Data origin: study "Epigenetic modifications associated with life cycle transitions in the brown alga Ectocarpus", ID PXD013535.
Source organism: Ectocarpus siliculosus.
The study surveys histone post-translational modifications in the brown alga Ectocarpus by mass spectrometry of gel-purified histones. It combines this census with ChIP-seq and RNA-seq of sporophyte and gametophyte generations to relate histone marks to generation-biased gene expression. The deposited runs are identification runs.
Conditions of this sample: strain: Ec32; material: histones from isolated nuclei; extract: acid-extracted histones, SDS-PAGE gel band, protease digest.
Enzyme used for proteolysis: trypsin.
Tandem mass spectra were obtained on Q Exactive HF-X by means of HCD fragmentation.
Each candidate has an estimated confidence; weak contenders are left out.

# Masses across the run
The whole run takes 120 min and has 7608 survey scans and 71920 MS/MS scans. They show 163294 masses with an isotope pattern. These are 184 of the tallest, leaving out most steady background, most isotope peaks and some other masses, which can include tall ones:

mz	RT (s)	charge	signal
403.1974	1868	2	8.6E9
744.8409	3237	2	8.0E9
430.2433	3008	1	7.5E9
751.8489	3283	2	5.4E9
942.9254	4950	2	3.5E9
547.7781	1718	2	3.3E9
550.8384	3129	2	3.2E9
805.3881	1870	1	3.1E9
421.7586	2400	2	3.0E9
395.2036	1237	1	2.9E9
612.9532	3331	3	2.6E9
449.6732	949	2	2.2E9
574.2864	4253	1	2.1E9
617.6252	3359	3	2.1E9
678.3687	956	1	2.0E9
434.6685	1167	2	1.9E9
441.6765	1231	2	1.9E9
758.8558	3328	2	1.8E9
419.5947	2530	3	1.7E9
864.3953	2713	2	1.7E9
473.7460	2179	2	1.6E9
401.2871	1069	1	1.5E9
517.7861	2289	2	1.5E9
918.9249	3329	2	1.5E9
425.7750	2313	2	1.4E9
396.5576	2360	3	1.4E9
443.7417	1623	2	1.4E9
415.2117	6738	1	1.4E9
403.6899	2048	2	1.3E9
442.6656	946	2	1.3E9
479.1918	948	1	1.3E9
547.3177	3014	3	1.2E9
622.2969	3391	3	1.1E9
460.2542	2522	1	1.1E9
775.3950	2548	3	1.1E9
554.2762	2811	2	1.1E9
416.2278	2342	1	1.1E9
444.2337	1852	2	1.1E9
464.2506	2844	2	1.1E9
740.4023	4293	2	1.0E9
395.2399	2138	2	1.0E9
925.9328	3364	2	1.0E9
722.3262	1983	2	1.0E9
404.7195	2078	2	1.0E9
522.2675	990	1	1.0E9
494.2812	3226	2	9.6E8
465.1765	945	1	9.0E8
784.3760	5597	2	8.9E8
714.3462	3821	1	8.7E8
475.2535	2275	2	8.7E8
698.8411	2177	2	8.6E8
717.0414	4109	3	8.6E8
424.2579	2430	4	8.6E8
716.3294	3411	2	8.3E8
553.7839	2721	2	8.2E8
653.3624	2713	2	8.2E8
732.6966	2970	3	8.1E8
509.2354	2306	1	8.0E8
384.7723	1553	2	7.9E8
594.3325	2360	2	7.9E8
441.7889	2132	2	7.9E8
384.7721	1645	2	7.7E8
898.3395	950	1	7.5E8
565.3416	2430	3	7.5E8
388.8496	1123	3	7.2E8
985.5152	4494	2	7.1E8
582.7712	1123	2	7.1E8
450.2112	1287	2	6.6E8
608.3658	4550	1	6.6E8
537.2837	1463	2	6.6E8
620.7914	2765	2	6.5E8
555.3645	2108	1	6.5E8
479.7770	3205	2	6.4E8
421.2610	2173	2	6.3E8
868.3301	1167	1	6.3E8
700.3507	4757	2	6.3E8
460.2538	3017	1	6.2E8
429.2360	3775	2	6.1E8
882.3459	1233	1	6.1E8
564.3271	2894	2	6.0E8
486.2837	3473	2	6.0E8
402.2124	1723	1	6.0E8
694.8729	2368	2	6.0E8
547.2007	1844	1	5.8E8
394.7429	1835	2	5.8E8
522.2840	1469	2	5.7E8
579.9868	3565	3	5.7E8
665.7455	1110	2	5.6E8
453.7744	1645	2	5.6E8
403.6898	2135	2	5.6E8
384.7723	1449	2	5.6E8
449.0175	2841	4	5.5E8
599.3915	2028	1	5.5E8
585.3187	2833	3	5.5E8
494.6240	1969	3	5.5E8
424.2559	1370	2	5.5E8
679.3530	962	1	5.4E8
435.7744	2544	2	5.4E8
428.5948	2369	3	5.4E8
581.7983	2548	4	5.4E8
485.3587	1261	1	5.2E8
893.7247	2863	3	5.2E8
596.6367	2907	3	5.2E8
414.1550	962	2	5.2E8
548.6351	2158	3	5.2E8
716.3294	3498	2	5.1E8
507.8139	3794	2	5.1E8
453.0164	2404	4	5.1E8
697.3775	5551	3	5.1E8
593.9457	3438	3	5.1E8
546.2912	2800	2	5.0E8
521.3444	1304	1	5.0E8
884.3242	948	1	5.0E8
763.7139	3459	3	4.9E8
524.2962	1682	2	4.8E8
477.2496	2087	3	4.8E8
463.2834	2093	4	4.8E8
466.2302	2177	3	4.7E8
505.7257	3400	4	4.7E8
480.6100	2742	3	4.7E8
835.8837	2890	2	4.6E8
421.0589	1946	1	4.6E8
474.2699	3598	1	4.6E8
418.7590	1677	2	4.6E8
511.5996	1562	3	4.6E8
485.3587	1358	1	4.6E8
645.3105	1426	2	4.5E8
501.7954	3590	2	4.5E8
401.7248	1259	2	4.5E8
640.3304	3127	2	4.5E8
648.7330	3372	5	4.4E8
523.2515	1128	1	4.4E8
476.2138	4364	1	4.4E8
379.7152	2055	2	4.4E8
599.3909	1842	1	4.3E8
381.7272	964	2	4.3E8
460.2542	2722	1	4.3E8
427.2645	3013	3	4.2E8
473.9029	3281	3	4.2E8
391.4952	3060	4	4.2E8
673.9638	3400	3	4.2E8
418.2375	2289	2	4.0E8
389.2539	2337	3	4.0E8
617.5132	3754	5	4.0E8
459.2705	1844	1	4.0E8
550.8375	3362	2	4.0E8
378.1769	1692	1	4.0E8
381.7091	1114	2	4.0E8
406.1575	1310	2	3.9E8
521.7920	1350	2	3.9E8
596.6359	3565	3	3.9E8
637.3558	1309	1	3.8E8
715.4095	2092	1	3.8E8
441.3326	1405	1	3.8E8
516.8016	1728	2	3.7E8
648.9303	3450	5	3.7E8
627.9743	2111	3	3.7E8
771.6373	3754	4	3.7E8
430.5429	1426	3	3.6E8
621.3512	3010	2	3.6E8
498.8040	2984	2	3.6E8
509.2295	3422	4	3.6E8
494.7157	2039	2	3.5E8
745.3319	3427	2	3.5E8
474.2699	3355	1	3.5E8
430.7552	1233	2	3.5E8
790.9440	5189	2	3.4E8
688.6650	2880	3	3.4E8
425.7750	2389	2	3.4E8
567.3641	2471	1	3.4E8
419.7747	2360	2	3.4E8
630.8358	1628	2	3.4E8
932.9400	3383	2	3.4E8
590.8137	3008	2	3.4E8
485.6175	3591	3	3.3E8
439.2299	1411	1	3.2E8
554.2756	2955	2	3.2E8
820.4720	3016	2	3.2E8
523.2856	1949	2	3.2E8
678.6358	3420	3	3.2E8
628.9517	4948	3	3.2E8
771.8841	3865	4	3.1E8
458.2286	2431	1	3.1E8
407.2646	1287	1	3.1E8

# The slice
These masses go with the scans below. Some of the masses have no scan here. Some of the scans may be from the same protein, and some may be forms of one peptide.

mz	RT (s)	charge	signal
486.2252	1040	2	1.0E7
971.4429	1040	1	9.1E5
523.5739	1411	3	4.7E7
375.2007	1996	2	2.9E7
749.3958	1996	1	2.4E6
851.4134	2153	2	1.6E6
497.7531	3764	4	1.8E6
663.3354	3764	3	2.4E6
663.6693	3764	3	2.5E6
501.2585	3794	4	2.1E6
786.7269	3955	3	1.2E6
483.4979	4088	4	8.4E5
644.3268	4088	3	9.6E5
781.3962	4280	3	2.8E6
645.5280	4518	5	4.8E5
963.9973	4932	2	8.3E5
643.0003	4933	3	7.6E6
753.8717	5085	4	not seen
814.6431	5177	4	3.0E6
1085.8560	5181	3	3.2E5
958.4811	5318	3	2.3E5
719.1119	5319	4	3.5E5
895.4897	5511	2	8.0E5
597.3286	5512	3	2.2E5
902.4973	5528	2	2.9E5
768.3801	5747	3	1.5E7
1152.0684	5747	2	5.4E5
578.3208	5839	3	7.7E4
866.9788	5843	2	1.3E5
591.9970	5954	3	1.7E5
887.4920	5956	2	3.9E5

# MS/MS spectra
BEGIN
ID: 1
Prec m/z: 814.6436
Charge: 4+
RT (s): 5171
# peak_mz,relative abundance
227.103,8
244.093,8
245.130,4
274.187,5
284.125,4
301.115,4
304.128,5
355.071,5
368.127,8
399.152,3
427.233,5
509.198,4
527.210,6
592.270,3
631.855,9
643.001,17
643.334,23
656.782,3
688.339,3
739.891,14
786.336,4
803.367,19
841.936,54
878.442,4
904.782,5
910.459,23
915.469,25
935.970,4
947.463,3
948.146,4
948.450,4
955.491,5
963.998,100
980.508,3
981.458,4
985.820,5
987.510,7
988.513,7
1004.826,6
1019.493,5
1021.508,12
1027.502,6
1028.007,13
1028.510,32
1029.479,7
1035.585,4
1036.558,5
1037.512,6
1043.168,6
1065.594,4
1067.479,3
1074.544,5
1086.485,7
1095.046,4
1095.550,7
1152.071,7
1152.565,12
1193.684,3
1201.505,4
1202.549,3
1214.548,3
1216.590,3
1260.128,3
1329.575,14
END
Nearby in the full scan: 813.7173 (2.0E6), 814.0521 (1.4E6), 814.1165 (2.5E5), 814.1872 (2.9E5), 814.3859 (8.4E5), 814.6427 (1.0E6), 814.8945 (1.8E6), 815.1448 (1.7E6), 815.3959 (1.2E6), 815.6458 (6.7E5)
Labelled peaks: 631.855 -> y10^2+, 739.891 -> y12^2+, 841.936 -> y14^2+, 915.469 -> y15^2+, 963.998 -> y16^2+, 643.001 -> y16^3+, 1021.508 -> y17^2+, 1095.046 -> y18^2+, 1152.071 -> y19^2+, 910.459 -> y23^3+, 985.820 -> y25^3+, 1004.826 -> y26^3+, 1043.168 -> y27^3+, 244.093 -> b3, 301.115 -> b4, 527.210 -> b6, 1067.479 -> b11, 1214.548 -> b12, 1329.575 -> b13, 955.491 -> y16-NH3^2+, 509.198 -> b6-H2O, 656.782 -> b13-NH3^2+, 227.103 -> int(PE), 245.130 -> int(PF), 284.125 -> int(GPE), 399.152 -> int(DGPE), 427.233 -> int(PNSK), 688.339 -> int(PNSKNF), 643.334 -> y16^3+ M+1, 1095.550 -> y18^2+ M+1, 1152.565 -> y19^2+ M+1
Call: GADGPEPNSKNFDPFGFSEARPENLLFFR (prob. 0.90)

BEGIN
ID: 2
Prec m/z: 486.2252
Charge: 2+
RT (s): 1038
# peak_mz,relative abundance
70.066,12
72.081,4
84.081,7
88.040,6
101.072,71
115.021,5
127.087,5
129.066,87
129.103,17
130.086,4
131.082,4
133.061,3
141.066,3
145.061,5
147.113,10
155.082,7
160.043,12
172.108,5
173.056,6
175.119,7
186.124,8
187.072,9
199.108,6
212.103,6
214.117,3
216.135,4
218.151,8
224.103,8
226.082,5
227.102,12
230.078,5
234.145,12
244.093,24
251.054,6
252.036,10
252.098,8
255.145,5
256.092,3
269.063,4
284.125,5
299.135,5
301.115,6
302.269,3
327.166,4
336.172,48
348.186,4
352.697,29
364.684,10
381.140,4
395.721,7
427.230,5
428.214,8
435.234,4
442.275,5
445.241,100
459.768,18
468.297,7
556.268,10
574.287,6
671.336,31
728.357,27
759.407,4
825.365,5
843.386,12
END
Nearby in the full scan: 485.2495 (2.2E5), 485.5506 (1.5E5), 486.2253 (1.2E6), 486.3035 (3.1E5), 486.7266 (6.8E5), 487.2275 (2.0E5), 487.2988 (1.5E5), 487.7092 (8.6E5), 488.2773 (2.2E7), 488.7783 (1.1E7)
Labelled peaks: 147.113 -> y1, 234.145 -> y2, 348.186 -> y3, 445.241 -> y4, 574.287 -> y5, 671.336 -> y6, 336.172 -> y6^2+, 728.357 -> y7, 364.684 -> y7^2+, 843.386 -> y8, 129.066 -> b2, 244.093 -> b3, 301.115 -> b4, 129.103 -> y1-H2O, 130.086 -> y1-NH3, 216.135 -> y2-H2O, 427.230 -> y4-H2O, 428.214 -> y4-NH3, 556.268 -> y5-H2O, 327.166 -> y6-H2O^2+, 226.082 -> b3-H2O, 101.072 -> a2, 127.087 -> int(GP-CO), 145.061 -> int(DG-CO), 155.082 -> int(GP), 173.056 -> int(DG), 187.072 -> int(AD), 199.108 -> int(PE-CO), 212.103 -> int(PN), 227.102 -> int(PE), 284.125 -> int(GPE), 299.135 -> int(PNS), 70.066 -> immonium P, 84.081 -> immonium K-NH3, 88.040 -> immonium D
Call: GADGPEPNSK (prob. 0.99)

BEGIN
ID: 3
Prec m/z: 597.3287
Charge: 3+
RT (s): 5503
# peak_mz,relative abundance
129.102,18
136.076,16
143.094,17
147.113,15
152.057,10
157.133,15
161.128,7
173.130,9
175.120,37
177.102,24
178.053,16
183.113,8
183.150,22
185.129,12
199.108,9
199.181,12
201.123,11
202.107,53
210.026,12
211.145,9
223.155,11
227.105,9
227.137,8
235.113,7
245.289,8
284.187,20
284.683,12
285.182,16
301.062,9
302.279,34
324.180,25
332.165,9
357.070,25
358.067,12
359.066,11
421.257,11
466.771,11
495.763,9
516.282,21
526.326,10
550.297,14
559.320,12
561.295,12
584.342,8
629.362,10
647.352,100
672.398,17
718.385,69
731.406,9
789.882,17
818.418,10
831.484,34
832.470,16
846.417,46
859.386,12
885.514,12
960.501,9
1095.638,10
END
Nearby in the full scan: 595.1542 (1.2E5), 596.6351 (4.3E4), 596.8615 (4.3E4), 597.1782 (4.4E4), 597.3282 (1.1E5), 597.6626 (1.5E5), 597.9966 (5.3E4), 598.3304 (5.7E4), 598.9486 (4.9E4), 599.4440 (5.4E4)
Labelled peaks: 175.120 -> y1, 421.257 -> y3, 550.297 -> y4, 647.352 -> y5, 324.180 -> y5^2+, 718.385 -> y6, 831.484 -> y7, 185.129 -> b2, 332.165 -> b3, 516.282 -> b5, 629.362 -> b6, 846.417 -> b8, 157.133 -> a2
Call: IAM(+15.99)LAIC(+57.02)GLIAPEFVR (prob. 0.99)

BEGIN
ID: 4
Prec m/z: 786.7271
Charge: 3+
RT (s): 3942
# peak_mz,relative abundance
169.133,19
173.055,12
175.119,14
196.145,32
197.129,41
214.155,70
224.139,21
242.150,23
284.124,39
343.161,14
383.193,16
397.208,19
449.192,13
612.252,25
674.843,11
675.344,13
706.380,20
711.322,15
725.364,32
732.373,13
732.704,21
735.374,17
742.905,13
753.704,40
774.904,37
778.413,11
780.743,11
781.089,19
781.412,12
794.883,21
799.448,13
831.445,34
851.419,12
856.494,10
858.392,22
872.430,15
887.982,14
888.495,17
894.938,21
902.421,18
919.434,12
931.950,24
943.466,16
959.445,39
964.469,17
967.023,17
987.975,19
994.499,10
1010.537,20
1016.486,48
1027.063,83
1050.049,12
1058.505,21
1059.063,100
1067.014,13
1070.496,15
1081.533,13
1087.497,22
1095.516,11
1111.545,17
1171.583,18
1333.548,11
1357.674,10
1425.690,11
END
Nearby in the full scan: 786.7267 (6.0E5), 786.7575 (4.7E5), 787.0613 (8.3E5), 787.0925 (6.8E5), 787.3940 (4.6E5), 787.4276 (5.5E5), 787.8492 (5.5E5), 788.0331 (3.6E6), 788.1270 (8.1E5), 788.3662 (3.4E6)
Labelled peaks: 735.374 -> y6, 872.430 -> y7, 943.466 -> y8, 1058.505 -> y9, 1171.583 -> y10, 1357.674 -> y12, 931.950 -> y16^2+, 1081.533 -> y19^2+, 753.704 -> y20^3+, 197.129 -> b2, 383.193 -> b4, 902.421 -> b8, 994.499 -> y9-CH4SO, 1070.496 -> b10-H2O, 169.133 -> a2
Call: VPGEIYQDVSVLDAHNVM(+15.99)VEK (prob. 0.99)

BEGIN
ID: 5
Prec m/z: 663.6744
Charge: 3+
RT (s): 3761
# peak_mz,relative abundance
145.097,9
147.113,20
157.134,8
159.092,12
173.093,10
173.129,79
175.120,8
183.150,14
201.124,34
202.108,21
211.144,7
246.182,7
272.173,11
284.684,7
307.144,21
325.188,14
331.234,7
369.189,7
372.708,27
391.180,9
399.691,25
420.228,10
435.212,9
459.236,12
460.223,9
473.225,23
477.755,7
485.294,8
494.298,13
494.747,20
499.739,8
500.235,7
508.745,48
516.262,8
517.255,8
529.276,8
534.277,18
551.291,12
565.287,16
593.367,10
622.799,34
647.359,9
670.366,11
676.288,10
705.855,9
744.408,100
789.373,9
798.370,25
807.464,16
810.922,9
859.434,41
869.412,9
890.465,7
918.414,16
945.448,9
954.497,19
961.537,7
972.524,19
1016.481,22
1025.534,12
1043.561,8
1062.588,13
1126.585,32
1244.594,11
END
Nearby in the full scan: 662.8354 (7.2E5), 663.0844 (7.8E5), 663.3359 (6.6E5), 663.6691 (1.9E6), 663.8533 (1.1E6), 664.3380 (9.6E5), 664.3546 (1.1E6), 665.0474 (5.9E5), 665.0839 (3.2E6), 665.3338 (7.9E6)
Labelled peaks: 147.113 -> y1, 307.144 -> y2, 420.228 -> y3, 534.277 -> y4, 647.359 -> y5, 744.408 -> y6, 372.708 -> y6^2+, 859.434 -> y7, 972.524 -> y8, 1043.561 -> y9, 529.276 -> b4, 798.370 -> b7, 399.691 -> b7^2+, 945.448 -> b8, 473.225 -> b8^2+, 1016.481 -> b9, 508.745 -> b9^2+, 565.287 -> b10^2+, 1244.594 -> b11, 622.799 -> b11^2+, 202.108 -> y3-NH3^2+, 516.262 -> y4-H2O, 477.755 -> y8-H2O^2+, 391.180 -> b7-NH3^2+, 499.739 -> b9-H2O^2+, 500.235 -> b9-NH3^2+, 183.150 -> int(PL-CO), 211.144 -> int(PL), 325.188 -> int(PLN)
Call: KDREPGDFALDPLNLC(+57.02)K with an M+1 precursor (prob. 0.90)

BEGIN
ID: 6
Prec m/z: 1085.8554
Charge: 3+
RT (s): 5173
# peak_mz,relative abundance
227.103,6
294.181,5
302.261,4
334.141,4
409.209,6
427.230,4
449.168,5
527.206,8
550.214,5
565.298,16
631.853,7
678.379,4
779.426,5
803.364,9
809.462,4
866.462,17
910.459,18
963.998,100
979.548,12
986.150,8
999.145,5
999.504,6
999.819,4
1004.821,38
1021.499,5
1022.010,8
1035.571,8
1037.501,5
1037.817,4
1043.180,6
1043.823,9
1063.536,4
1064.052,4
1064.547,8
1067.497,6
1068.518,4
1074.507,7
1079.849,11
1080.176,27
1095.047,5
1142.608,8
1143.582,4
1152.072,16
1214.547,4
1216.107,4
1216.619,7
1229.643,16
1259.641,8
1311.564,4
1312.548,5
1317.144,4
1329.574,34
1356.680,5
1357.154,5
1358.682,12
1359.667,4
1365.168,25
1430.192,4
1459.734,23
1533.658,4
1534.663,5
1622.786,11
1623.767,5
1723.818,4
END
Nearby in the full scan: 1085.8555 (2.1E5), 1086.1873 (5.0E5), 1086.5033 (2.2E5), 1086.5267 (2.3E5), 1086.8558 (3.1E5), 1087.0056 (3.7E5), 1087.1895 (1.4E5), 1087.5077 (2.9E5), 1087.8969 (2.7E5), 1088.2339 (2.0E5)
The same neutral mass as scan 1, in a different charge state and at about the same time. The peaks in common include that scan's b12, b13, y10^2+, y16^2+, y17^2+, y18^2+, y19^2+ and y26^3+.
Labelled peaks: 809.462 -> y6, 1035.571 -> y8, 631.853 -> y10^2+, 963.998 -> y16^2+, 1021.499 -> y17^2+, 1095.047 -> y18^2+, 1152.072 -> y19^2+, 1216.107 -> y20^2+, 1259.641 -> y21^2+, 1365.168 -> y23^2+, 1004.821 -> y26^3+, 527.206 -> b6, 1214.547 -> b12, 1329.574 -> b13, 1356.680 -> y23-NH3^2+, 1311.564 -> b13-H2O, 1312.548 -> b13-NH3, 1079.849 -> precursor-H2O^3+, 1080.176 -> precursor-NH3^3+, 227.103 -> int(PE), 427.230 -> int(PNSK), 1216.619 -> y20^2+ M+1
Call: GADGPEPNSKNFDPFGFSEARPENLLFFR (prob. 0.90)
Further peaks fit a co-eluting peptide: FADDTYTESYISTIGVDFK [z=2] - 294.181 -> y2, 334.141 -> b3, 409.209 -> y3, 449.168 -> b4, 550.214 -> b5, 565.298 -> y5, 678.379 -> y6, 779.426 -> y7, 866.462 -> y8, 979.548 -> y9, 1142.608 -> y10, 1229.643 -> y11, 1358.682 -> y12, 1459.734 -> y13

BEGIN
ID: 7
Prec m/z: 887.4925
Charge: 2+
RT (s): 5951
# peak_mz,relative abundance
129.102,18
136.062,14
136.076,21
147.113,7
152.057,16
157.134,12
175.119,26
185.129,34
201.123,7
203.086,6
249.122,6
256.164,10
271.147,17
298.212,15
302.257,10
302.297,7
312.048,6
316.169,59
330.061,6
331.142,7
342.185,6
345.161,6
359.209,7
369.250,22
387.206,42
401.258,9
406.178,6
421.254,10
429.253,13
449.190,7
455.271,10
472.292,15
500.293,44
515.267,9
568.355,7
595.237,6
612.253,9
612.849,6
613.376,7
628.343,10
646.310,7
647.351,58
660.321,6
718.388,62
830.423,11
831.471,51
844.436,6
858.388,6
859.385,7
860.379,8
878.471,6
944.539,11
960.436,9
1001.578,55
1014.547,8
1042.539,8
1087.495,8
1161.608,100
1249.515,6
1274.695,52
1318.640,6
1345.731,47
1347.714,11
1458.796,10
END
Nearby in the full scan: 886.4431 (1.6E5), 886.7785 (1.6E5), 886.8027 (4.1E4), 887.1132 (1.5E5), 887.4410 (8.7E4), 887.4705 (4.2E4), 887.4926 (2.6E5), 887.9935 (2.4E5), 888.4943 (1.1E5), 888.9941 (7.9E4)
Relative to scan 3, the neutral mass is about 15.99 Da lighter. Recurring here: scan 3's b2, y1, y3, y5, y6 and y7. Shifted by that mass: that scan's b3 to 316.169, b5 to 500.293, b6 to 613.376, b8 to 830.423.
Labelled peaks: 175.119 -> y1, 421.254 -> y3, 647.351 -> y5, 718.388 -> y6, 831.471 -> y7, 1001.578 -> y9, 1161.608 -> y10, 1274.695 -> y11, 1345.731 -> y12, 1458.796 -> y13, 185.129 -> b2, 316.169 -> b3, 429.253 -> b4, 500.293 -> b5, 613.376 -> b6, 830.423 -> b8, 157.134 -> a2, 401.258 -> a4, 472.292 -> a5, 203.086 -> int(AM), 298.212 -> int(LAI), 331.142 -> int(IC(+57.02)G), 345.161 -> int(AIC(+57.02)), 387.206 -> int(AMLA)
Call: IAMLAIC(+57.02)GLIAPEFVR (prob. 0.99)

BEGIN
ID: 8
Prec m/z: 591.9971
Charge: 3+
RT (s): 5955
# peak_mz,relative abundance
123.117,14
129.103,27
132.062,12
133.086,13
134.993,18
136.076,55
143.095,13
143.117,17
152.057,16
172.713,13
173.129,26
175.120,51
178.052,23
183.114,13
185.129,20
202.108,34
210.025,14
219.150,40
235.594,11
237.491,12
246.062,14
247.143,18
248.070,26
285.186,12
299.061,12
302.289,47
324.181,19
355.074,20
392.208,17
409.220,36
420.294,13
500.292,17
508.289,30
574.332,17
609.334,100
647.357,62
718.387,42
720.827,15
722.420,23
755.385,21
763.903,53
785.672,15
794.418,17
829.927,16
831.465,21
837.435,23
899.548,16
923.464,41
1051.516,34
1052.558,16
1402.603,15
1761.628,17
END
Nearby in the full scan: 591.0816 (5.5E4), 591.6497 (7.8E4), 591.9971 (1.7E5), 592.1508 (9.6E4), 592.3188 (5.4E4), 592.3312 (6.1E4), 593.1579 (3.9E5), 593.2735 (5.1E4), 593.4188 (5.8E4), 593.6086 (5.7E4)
Same neutral mass as scan 7, at another charge and at about the same time. Recurring here: that scan's b2, b5, y1, y5 and y6.
Labelled peaks: 175.120 -> y1, 647.357 -> y5, 324.181 -> y5^2+, 718.387 -> y6, 185.129 -> b2, 500.292 -> b5
Call: IAMLAIC(+57.02)GLIAPEFVR (prob. 0.90)

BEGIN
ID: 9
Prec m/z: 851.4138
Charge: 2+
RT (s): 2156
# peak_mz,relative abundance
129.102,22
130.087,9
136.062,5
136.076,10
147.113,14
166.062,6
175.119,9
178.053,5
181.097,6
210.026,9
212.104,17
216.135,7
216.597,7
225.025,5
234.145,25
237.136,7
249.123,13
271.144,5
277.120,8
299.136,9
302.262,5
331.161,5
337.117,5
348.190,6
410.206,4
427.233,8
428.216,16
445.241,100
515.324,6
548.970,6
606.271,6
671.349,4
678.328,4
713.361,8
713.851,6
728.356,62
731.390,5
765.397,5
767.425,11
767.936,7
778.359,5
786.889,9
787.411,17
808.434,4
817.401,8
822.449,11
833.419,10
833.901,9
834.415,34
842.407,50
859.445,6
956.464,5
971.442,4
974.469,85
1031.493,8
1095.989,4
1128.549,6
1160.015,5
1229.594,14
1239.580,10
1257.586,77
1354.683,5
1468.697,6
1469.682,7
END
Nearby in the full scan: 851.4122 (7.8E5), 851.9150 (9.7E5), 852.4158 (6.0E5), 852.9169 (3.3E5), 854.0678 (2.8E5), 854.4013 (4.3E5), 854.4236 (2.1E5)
Relative to scan 2, the neutral mass is about 730.38 Da heavier. Shared peaks include scan 2's y1, y2, y3, y4, y6 and y7. Shifted by that mass: that scan's b2 to 859.445 (b9 here), b3 to 974.469 (b10 here), b4 to 1031.493 (b11 here).
Labelled peaks: 147.113 -> y1, 234.145 -> y2, 348.190 -> y3, 445.241 -> y4, 671.349 -> y6, 728.356 -> y7, 971.442 -> y10, 1354.683 -> y14, 713.361 -> y15^2+, 786.889 -> y16^2+, 277.120 -> b2, 731.390 -> b7, 859.445 -> b9, 974.469 -> b10, 1031.493 -> b11, 1128.549 -> b12, 1257.586 -> b13, 1468.697 -> b15, 778.359 -> b16^2+, 129.102 -> y1-H2O, 130.087 -> y1-NH3, 216.135 -> y2-H2O, 331.161 -> y3-NH3, 427.233 -> y4-H2O, 428.216 -> y4-NH3, 956.464 -> b10-H2O, 1239.580 -> b13-H2O, 249.123 -> a2, 1229.594 -> a13, 842.407 -> precursor-H2O^2+, 212.104 -> int(PN), 299.136 -> int(PNS)
Call: EFAGGLRGADGPEPNSK (prob. 0.99)

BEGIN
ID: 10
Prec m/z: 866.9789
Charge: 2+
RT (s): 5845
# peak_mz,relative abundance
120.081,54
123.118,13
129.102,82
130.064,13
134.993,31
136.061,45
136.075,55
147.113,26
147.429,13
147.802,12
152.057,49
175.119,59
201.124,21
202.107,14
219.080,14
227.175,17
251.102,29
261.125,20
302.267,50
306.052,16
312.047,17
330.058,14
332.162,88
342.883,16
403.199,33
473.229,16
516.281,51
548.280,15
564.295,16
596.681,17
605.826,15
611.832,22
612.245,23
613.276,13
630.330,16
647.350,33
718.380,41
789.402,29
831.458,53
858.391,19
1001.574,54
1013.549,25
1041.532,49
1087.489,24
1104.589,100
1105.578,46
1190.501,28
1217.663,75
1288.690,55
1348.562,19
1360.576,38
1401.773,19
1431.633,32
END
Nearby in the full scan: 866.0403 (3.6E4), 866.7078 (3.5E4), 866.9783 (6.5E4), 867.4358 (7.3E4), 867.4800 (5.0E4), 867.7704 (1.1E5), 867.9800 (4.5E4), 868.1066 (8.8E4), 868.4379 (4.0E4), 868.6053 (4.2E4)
Compared with scan 3, this peptide measures about 57.02 Da lighter. The peaks in common include that scan's b3, b5, y1, y5 and y6. Shifted by that mass: that scan's b8 to 789.402.
Labelled peaks: 175.119 -> y1, 647.350 -> y5, 718.380 -> y6, 831.458 -> y7, 1001.574 -> y9, 1104.589 -> y10, 1217.663 -> y11, 1288.690 -> y12, 1401.773 -> y13, 332.162 -> b3, 516.281 -> b5, 789.402 -> b8, 630.330 -> y5-NH3, 219.080 -> int(AM(+15.99)), 227.175 -> int(LI), 261.125 -> int(M(+15.99)L), 403.199 -> int(AM(+15.99)LA), 120.081 -> immonium F
Call: IAM(+15.99)LAICGLIAPEFVR (prob. 0.99)

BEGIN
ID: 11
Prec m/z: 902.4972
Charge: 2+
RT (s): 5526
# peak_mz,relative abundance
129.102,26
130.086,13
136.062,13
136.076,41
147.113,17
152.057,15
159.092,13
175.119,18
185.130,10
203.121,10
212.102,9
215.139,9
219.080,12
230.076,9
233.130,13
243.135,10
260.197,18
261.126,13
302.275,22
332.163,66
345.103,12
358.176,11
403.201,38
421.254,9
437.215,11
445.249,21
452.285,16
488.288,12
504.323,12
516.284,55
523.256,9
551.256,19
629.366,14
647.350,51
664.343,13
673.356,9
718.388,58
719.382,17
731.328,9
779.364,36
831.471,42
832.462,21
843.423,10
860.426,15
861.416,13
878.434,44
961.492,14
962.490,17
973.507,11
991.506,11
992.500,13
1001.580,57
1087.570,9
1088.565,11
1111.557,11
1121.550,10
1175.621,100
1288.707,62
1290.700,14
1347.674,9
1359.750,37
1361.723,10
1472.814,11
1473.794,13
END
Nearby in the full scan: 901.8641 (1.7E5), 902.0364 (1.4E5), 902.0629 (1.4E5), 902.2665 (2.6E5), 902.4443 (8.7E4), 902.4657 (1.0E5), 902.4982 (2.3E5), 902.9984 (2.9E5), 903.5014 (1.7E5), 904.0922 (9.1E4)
Labelled peaks: 175.119 -> y1, 421.254 -> y3, 1175.621 -> y10, 1288.707 -> y11, 1359.750 -> y12, 1472.814 -> y13, 185.130 -> b2, 332.163 -> b3, 445.249 -> b4, 516.284 -> b5, 629.366 -> b6, 452.285 -> b5-CH4SO, 488.288 -> a5, 403.201 -> int(AM(+15.99)LA)
Call: IAM(+15.99)LAIC(+57.02)GLIAPE(+14.02)FVR (prob. 0.45); or IAM(+15.99)LAIC(+57.02)GLIAPEFVR(+14.02) (prob. 0.05)

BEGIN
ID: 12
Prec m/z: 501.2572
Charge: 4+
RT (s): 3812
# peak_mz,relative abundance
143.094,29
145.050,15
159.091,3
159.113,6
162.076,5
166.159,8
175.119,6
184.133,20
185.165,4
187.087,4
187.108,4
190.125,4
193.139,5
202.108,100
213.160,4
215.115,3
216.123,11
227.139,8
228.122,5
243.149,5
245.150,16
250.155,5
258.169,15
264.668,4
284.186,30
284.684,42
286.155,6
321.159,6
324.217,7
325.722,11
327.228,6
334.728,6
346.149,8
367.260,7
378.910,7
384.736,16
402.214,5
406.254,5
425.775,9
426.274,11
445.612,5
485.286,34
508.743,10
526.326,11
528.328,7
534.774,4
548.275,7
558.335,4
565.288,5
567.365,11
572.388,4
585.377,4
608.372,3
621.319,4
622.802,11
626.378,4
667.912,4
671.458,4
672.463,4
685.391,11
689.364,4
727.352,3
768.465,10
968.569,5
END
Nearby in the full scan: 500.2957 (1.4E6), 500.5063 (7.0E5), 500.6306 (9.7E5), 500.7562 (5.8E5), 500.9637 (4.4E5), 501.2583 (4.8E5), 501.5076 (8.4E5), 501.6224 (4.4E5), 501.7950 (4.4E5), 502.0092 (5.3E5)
Labelled peaks: none
Call: no reliable match

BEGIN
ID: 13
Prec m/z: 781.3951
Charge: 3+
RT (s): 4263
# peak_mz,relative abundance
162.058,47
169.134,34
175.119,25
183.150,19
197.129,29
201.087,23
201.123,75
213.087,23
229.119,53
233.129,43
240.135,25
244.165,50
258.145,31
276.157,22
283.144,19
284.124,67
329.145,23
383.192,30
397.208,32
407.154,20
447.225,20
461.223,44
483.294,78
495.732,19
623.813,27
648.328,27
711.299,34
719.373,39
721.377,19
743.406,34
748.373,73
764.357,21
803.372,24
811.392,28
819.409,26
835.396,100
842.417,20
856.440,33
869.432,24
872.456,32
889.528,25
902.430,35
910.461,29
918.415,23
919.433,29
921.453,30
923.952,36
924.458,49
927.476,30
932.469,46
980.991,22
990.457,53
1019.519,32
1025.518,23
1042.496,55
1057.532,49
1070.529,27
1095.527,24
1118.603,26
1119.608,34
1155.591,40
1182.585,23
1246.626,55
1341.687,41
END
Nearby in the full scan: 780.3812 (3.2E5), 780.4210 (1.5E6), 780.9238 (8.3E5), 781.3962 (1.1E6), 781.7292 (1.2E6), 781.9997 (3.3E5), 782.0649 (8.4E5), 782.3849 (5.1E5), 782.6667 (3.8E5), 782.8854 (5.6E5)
Compared with scan 4, this peptide measures about 16.00 Da lighter. Shared peaks include scan 4's b2, b4 and b8. Shifted by that mass: scan 4's y6 to 719.373, y7 to 856.440, y8 to 927.476, y9 to 1042.496, y10 to 1155.591.
Labelled peaks: 276.157 -> y2, 719.373 -> y6, 856.440 -> y7, 927.476 -> y8, 1042.496 -> y9, 1155.591 -> y10, 1341.687 -> y12, 842.417 -> y15^2+, 923.952 -> y16^2+, 748.373 -> y20^3+, 197.129 -> b2, 383.192 -> b4, 902.430 -> b8, 869.432 -> b16^2+, 258.145 -> y2-H2O, 910.461 -> y8-NH3, 1070.529 -> b10-H2O, 1025.518 -> b19-NH3^2+, 169.134 -> a2, 284.124 -> int(PGE), 397.208 -> int(PGEI), 924.458 -> y16^2+ M+1
Call: VPGEIYQDVSVLDAHNVMVEK (prob. 0.99)

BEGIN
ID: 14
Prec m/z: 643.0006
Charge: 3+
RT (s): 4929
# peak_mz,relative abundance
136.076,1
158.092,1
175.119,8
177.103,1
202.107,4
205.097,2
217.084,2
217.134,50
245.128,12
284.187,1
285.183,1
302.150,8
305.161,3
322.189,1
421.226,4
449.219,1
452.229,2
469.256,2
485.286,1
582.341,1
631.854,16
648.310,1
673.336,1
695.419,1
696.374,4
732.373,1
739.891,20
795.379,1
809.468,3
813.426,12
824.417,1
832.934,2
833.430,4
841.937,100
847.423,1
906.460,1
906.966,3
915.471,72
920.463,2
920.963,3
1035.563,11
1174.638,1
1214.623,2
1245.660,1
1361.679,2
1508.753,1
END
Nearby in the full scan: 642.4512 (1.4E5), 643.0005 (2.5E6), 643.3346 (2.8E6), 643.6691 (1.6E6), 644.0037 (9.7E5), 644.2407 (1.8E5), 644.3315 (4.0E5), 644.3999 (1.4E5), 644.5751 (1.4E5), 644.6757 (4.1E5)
Against scan 6, the neutral mass is about 1328.56 Da lighter. The peaks in common include that scan's y6, y8 and y10^2+.
Labelled peaks: 175.119 -> y1, 322.189 -> y2, 469.256 -> y3, 582.341 -> y4, 695.419 -> y5, 809.468 -> y6, 1035.563 -> y8, 631.854 -> y10^2+, 696.374 -> y11^2+, 739.891 -> y12^2+, 813.426 -> y13^2+, 841.937 -> y14^2+, 915.471 -> y15^2+, 245.128 -> b2, 302.150 -> b3, 449.219 -> b4, 673.336 -> b12^2+, 158.092 -> y1-NH3, 305.161 -> y2-NH3, 452.229 -> y3-NH3, 1174.638 -> y9-NH3, 832.934 -> y14-H2O^2+, 833.430 -> y14-NH3^2+, 906.460 -> y15-H2O^2+, 906.966 -> y15-NH3^2+, 217.134 -> a2, 421.226 -> a4, 177.103 -> int(FG-CO), 205.097 -> int(FG), 217.084 -> int(SE)
Call: PFGFSEARPENLLFFR (prob. 0.99)

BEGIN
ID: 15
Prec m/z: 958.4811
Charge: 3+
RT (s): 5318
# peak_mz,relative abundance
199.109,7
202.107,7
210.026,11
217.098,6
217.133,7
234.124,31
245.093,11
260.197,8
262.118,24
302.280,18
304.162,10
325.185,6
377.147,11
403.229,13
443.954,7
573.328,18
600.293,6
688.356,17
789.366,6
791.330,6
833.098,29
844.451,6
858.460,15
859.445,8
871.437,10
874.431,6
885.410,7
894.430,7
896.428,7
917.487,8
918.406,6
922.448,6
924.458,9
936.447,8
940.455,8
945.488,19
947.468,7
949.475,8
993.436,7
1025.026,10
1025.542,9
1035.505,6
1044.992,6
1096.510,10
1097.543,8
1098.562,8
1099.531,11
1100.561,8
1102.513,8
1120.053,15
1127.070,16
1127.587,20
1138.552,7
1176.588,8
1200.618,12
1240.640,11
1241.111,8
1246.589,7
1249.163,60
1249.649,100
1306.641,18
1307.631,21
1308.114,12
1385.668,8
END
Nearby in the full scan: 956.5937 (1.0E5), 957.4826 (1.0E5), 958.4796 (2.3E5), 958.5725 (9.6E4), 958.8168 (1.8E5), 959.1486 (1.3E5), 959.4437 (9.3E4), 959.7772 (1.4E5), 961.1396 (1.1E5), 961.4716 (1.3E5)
Labelled peaks: 260.197 -> y2, 1025.026 -> y17^2+, 1098.562 -> y18^2+, 1127.070 -> y19^2+, 1200.618 -> y20^2+, 1249.163 -> y21^2+, 833.098 -> y21^3+, 1306.641 -> y22^2+, 871.437 -> y22^3+, 262.118 -> b2, 377.147 -> b3, 1307.631 -> b22^2+, 1240.640 -> y21-NH3^2+, 245.093 -> b2-NH3, 234.124 -> a2
Call: NFDPFGFSEARPENLLFFREAEIK (prob. 0.90)

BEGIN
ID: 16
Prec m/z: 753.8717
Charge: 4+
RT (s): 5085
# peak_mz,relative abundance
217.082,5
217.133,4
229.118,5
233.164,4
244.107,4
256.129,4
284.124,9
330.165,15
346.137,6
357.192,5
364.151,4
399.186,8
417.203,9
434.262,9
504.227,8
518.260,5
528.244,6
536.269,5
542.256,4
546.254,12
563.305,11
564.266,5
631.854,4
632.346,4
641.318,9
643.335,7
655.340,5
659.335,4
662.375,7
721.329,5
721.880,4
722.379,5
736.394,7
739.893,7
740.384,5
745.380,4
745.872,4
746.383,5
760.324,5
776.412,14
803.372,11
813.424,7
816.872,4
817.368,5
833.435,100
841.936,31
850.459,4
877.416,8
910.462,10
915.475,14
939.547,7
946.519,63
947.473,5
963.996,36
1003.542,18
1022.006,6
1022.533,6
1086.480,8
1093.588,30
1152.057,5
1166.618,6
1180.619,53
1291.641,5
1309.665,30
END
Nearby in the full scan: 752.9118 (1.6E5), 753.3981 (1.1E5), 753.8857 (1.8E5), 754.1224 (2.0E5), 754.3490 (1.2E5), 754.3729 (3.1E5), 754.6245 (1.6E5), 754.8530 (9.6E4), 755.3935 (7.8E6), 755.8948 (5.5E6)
Against scan 6, the neutral mass is about 243.09 Da lighter. Recurring here: scan 6's y10^2+, y16^2+ and y19^2+. Moved by the same mass: scan 6's b6 to 284.124 (b3 here), b13 to 1086.480 (b10 here).
Labelled peaks: 631.854 -> y10^2+, 739.893 -> y12^2+, 813.424 -> y13^2+, 841.936 -> y14^2+, 915.475 -> y15^2+, 963.996 -> y16^2+, 1152.057 -> y19^2+, 910.462 -> y23^3+, 284.124 -> b3, 1086.480 -> b10, 256.129 -> a3, 346.137 -> int(FSE-H2O), 364.151 -> int(FSE)
Call: GPEPNSKNFDPFGFSEARPENLLFFR (prob. 0.90)

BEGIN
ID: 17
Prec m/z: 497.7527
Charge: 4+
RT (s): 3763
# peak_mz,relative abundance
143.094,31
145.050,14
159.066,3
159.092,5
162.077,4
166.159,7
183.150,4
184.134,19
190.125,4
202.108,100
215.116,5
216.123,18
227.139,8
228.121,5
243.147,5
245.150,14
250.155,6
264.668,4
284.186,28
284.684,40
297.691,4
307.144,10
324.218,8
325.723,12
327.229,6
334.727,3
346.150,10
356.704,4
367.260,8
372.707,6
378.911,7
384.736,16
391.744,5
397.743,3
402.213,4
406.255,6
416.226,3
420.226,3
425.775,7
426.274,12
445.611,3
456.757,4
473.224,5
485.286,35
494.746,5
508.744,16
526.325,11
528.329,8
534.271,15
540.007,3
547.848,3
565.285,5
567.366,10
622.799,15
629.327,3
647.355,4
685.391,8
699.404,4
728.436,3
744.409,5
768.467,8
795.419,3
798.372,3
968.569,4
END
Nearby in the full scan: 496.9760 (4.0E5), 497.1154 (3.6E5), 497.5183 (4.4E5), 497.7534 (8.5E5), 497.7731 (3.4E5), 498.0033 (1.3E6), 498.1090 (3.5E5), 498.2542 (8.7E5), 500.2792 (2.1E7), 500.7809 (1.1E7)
Labelled peaks: 307.144 -> y2, 420.226 -> y3, 534.271 -> y4, 647.355 -> y5, 744.409 -> y6, 372.707 -> y6^2+, 798.372 -> b7, 473.224 -> b8^2+, 508.744 -> b9^2+, 565.285 -> b10^2+, 622.799 -> b11^2+
Call: KDREPGDFALDPLNLC(+57.02)K (prob. 0.99)

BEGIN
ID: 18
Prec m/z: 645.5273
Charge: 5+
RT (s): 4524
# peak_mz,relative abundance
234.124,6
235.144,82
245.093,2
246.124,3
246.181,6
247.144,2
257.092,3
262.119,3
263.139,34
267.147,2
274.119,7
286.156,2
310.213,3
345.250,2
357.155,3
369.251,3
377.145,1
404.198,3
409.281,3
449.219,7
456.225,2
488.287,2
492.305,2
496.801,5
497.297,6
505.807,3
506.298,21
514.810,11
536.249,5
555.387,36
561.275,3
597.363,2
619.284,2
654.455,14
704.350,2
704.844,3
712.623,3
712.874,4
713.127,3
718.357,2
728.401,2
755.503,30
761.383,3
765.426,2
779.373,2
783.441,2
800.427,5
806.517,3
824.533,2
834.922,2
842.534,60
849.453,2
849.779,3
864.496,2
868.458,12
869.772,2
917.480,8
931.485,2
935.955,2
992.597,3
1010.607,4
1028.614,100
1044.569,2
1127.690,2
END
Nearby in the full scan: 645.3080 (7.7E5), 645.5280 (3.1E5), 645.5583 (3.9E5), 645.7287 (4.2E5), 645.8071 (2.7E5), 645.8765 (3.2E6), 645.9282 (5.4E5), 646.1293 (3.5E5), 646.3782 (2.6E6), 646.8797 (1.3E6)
Labelled peaks: 497.297 -> y4, 247.144 -> y6^3+, 728.401 -> y18^3+, 800.427 -> y20^3+, 849.453 -> y21^3+, 868.458 -> y22^3+, 917.480 -> y23^3+, 262.119 -> b2, 377.145 -> b3, 245.093 -> b2-NH3, 234.124 -> a2
Call: NFDPFGFSEARPENLLFFREAEIKHGR (prob. 0.90)
Further peaks fit a co-eluting peptide: YVWSTVPLVVK [z=2] - 246.181 -> y2, 263.139 -> b2, 345.250 -> y3, 449.219 -> b3, 536.249 -> b4, 555.387 -> y5, 654.455 -> y6, 755.503 -> y7, 842.534 -> y8, 1028.614 -> y9, 1127.690 -> y10

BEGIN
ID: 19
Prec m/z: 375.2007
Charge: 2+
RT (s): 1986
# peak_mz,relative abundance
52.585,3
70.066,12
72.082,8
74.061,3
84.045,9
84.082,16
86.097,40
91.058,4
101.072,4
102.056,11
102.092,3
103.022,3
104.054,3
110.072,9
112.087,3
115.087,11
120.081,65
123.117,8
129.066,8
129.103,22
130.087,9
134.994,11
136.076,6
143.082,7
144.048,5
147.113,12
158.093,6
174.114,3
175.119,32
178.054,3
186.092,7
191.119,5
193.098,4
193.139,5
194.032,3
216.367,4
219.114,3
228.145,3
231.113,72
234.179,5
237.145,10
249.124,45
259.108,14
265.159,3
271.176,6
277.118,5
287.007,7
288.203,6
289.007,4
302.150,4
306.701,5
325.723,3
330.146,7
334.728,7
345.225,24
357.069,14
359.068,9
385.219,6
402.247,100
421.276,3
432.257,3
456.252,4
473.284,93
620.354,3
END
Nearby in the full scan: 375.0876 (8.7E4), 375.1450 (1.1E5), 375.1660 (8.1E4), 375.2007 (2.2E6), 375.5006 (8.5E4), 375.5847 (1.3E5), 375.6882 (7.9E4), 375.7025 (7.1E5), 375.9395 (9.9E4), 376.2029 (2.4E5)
Relative to scan 9, this peptide measures about 952.43 Da lighter. Recurring here: scan 9's b2. Moved by the same mass, divided by the ion's charge: that scan's y14 to 402.247 (y4 here), y15^2+ to 237.145 (y5^2+ here).
Labelled peaks: 175.119 -> y1, 288.203 -> y2, 345.225 -> y3, 402.247 -> y4, 473.284 -> y5, 237.145 -> y5^2+, 620.354 -> y6, 277.118 -> b2, 158.093 -> y1-NH3, 271.176 -> y2-NH3, 385.219 -> y4-NH3, 259.108 -> b2-H2O, 330.146 -> b3-H2O, 102.056 -> a1, 249.124 -> a2, 101.072 -> int(AG-CO), 129.066 -> int(AG), 191.119 -> int(FA-CO), 219.114 -> int(FA), 84.045 -> immonium E-H2O, 86.097 -> immonium L/I, 112.087 -> immonium R-NH3, 120.081 -> immonium F
Call: EFAGGLR (prob. 0.99)

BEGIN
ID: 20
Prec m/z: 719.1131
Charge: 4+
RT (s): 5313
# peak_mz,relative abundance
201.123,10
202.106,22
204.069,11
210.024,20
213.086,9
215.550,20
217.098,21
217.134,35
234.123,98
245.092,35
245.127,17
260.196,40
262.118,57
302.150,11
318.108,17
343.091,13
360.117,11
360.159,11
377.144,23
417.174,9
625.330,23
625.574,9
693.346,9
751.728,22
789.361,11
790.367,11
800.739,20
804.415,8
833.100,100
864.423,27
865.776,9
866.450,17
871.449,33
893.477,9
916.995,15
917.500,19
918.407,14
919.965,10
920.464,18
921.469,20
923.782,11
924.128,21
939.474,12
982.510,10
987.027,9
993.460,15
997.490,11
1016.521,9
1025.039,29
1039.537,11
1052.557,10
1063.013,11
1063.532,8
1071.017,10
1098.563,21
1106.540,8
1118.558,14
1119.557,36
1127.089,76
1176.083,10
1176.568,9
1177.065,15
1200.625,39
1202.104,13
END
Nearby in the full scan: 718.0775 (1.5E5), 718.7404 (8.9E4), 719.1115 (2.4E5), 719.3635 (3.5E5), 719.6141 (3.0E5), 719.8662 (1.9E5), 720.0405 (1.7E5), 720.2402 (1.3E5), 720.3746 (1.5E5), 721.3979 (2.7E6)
The same neutral mass as scan 15, in a different charge state and at about the same time. Recurring here: scan 15's b3, y2, y17^2+, y18^2+, y19^2+, y20^2+, y21^3+ and y22^3+.
Labelled peaks: 260.196 -> y2, 1039.537 -> y8, 916.995 -> y15^2+, 1025.039 -> y17^2+, 1098.563 -> y18^2+, 1127.089 -> y19^2+, 751.728 -> y19^3+, 1200.625 -> y20^2+, 800.739 -> y20^3+, 833.100 -> y21^3+, 871.449 -> y22^3+, 920.464 -> y23^3+, 262.118 -> b2, 377.144 -> b3, 1016.521 -> y17-NH3^2+, 1118.558 -> y19-NH3^2+, 245.092 -> b2-NH3, 360.117 -> b3-NH3, 234.123 -> a2, 213.086 -> int(DP), 217.134 -> int(PF-CO), 245.127 -> int(PF), 302.150 -> int(PFG), 417.174 -> int(DPFG), 917.500 -> y15^2+ M+1
Call: NFDPFGFSEARPENLLFFREAEIK (prob. 0.90)
Further peaks fit a co-eluting peptide: LKAGEPLDDLLEGFEEVQR [z=3] - 864.423 -> y7, 939.474 -> b9, 993.460 -> y8, 1052.557 -> b10, 1106.540 -> y9

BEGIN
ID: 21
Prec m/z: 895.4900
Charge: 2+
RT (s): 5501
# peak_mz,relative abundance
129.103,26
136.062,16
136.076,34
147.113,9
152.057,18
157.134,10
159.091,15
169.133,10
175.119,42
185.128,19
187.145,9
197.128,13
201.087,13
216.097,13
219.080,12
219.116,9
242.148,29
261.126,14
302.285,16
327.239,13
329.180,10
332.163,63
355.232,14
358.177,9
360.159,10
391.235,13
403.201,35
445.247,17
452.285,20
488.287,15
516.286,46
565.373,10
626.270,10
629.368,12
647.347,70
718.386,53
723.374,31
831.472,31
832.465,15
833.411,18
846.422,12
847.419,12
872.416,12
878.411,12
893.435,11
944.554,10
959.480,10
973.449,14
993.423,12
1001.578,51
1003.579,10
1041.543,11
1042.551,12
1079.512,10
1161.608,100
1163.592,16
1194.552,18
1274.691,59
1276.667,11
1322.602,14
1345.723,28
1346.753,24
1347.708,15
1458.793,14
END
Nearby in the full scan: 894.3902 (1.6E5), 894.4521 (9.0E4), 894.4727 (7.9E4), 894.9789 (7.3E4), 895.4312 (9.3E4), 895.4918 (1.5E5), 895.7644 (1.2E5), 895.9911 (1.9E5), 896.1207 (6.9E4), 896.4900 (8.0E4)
Same neutral mass as scan 3, at another charge and at about the same time. Recurring here: scan 3's b3, b5, b6, b8, y1, y5, y6 and y7.
Labelled peaks: 175.119 -> y1, 647.347 -> y5, 718.386 -> y6, 831.472 -> y7, 944.554 -> y8, 1001.578 -> y9, 1161.608 -> y10, 1274.691 -> y11, 1345.723 -> y12, 185.128 -> b2, 332.163 -> b3, 445.247 -> b4, 516.286 -> b5, 629.368 -> b6, 846.422 -> b8, 452.285 -> b5-CH4SO, 565.373 -> b6-CH4SO, 157.134 -> a2, 488.287 -> a5, 219.080 -> int(AM(+15.99)), 261.126 -> int(M(+15.99)L), 355.232 -> int(GLIA), 403.201 -> int(AM(+15.99)LA), 847.419 -> b8 M+1
Call: IAM(+15.99)LAIC(+57.02)GLIAPEFVR (prob. 0.99)

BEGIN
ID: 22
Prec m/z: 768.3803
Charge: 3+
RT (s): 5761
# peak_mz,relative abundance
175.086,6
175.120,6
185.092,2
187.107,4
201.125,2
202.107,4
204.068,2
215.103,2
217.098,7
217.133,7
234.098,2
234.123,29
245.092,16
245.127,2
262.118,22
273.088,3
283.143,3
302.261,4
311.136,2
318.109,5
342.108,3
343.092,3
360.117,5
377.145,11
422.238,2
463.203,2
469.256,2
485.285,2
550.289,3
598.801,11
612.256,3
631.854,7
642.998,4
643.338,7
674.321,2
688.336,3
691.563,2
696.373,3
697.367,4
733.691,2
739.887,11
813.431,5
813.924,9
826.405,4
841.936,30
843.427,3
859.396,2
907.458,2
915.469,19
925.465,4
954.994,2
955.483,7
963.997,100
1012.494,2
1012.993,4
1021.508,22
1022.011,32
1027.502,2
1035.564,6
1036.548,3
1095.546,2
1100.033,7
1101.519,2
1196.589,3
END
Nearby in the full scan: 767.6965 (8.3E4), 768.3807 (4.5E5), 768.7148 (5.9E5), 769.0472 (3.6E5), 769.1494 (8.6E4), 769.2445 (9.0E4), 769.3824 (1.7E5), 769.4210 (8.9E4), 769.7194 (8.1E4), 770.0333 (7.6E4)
Compared with scan 14, the neutral mass is about 376.14 Da heavier. The peaks in common include scan 14's y3, y8, y10^2+, y11^2+, y12^2+, y13^2+, y14^2+ and y15^2+.
Labelled peaks: 175.120 -> y1, 469.256 -> y3, 1035.564 -> y8, 631.854 -> y10^2+, 696.373 -> y11^2+, 739.887 -> y12^2+, 813.431 -> y13^2+, 841.936 -> y14^2+, 915.469 -> y15^2+, 963.997 -> y16^2+, 642.998 -> y16^3+, 1021.508 -> y17^2+, 262.118 -> b2, 377.145 -> b3, 954.994 -> y16-H2O^2+, 955.483 -> y16-NH3^2+, 1012.494 -> y17-H2O^2+, 1012.993 -> y17-NH3^2+, 245.092 -> b2-NH3, 360.117 -> b3-NH3, 234.123 -> a2, 217.133 -> int(PF-CO), 245.127 -> int(PF), 643.338 -> y16^3+ M+1, 1022.011 -> y17^2+ M+1
Call: NFDPFGFSEARPENLLFFR (prob. 0.99)

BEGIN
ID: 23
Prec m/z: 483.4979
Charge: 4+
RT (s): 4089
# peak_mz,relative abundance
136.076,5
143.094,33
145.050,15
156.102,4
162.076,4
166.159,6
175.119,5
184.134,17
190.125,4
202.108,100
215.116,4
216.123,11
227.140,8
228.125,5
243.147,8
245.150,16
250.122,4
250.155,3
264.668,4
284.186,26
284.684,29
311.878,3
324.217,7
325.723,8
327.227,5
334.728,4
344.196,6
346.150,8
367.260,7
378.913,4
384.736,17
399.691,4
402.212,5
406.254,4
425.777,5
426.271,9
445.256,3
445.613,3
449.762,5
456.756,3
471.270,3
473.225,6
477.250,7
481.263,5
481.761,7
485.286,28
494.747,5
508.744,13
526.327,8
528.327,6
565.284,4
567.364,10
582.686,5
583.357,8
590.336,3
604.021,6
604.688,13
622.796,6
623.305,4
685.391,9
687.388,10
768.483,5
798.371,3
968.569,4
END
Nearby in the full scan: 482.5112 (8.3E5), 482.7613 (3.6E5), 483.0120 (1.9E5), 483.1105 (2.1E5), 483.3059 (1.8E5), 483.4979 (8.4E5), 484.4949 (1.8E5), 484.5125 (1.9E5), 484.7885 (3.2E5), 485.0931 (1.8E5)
Compared with scan 17, the neutral mass is about 57.02 Da lighter. The peaks in common include that scan's b7, b8^2+, b9^2+, b10^2+ and b11^2+. Shifted by that mass, divided by the ion's charge: scan 17's y2 to 250.122, y4 to 477.250, y5 to 590.336, y6 to 687.388, y6^2+ to 344.196.
Labelled peaks: 250.122 -> y2, 477.250 -> y4, 590.336 -> y5, 687.388 -> y6, 344.196 -> y6^2+, 798.371 -> b7, 399.691 -> b7^2+, 473.225 -> b8^2+, 508.744 -> b9^2+, 565.284 -> b10^2+, 622.796 -> b11^2+
Call: KDREPGDFALDPLNLCK (prob. 0.90)

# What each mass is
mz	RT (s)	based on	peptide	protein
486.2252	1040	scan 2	GADGPEPNSK	LHCP30
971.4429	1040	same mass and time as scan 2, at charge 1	GADGPEPNSK	LHCP30
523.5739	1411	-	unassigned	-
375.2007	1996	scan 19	EFAGGLR	LHCP30
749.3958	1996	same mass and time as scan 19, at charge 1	EFAGGLR	LHCP30
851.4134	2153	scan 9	EFAGGLRGADGPEPNSK	LHCP30
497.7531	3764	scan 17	KDREPGDFALDPLNLC(+57.02)K	LHCP30
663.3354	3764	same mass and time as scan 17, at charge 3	KDREPGDFALDPLNLC(+57.02)K	LHCP30
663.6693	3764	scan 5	KDREPGDFALDPLNLC(+57.02)K with an M+1 precursor	LHCP30
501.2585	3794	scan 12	unassigned	-
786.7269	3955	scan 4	VPGEIYQDVSVLDAHNVM(+15.99)VEK	LHCP30
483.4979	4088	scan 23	KDREPGDFALDPLNLCK	LHCP30
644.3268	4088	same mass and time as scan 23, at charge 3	KDREPGDFALDPLNLCK	LHCP30
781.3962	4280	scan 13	VPGEIYQDVSVLDAHNVMVEK	LHCP30
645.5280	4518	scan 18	NFDPFGFSEARPENLLFFREAEIKHGR	LHCP30
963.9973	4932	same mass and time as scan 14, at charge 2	PFGFSEARPENLLFFR	LHCP30
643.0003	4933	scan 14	PFGFSEARPENLLFFR	LHCP30
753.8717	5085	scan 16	GPEPNSKNFDPFGFSEARPENLLFFR	LHCP30
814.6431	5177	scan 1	GADGPEPNSKNFDPFGFSEARPENLLFFR	LHCP30
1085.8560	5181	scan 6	GADGPEPNSKNFDPFGFSEARPENLLFFR	LHCP30
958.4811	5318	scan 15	NFDPFGFSEARPENLLFFREAEIK	LHCP30
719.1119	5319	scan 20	NFDPFGFSEARPENLLFFREAEIK	LHCP30
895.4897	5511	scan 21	IAM(+15.99)LAIC(+57.02)GLIAPEFVR	LHCP30
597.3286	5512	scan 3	IAM(+15.99)LAIC(+57.02)GLIAPEFVR	LHCP30
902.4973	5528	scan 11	IAM(+15.99)LAIC(+57.02)GLIAPE(+14.02)FVR (only a guess)	LHCP30, if the peptide is right
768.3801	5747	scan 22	NFDPFGFSEARPENLLFFR	LHCP30
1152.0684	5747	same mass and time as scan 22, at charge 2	NFDPFGFSEARPENLLFFR	LHCP30
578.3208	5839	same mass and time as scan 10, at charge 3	IAM(+15.99)LAICGLIAPEFVR	LHCP30
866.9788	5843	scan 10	IAM(+15.99)LAICGLIAPEFVR	LHCP30
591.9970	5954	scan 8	IAMLAIC(+57.02)GLIAPEFVR	LHCP30
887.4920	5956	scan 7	IAMLAIC(+57.02)GLIAPEFVR	LHCP30

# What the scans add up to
- Scans 1, 2, 3, 4, 5, 6, 7, 8, 9, 10, 13, 14, 15, 16, 17, 18, 19, 20, 21, 22 and 23: 12 peptides of Light harvesting complex protein (LHCP30, D7FQJ9). These scans cover residues 39-119 and 146-162 of its 203 residues. Scan 11 may belong here too.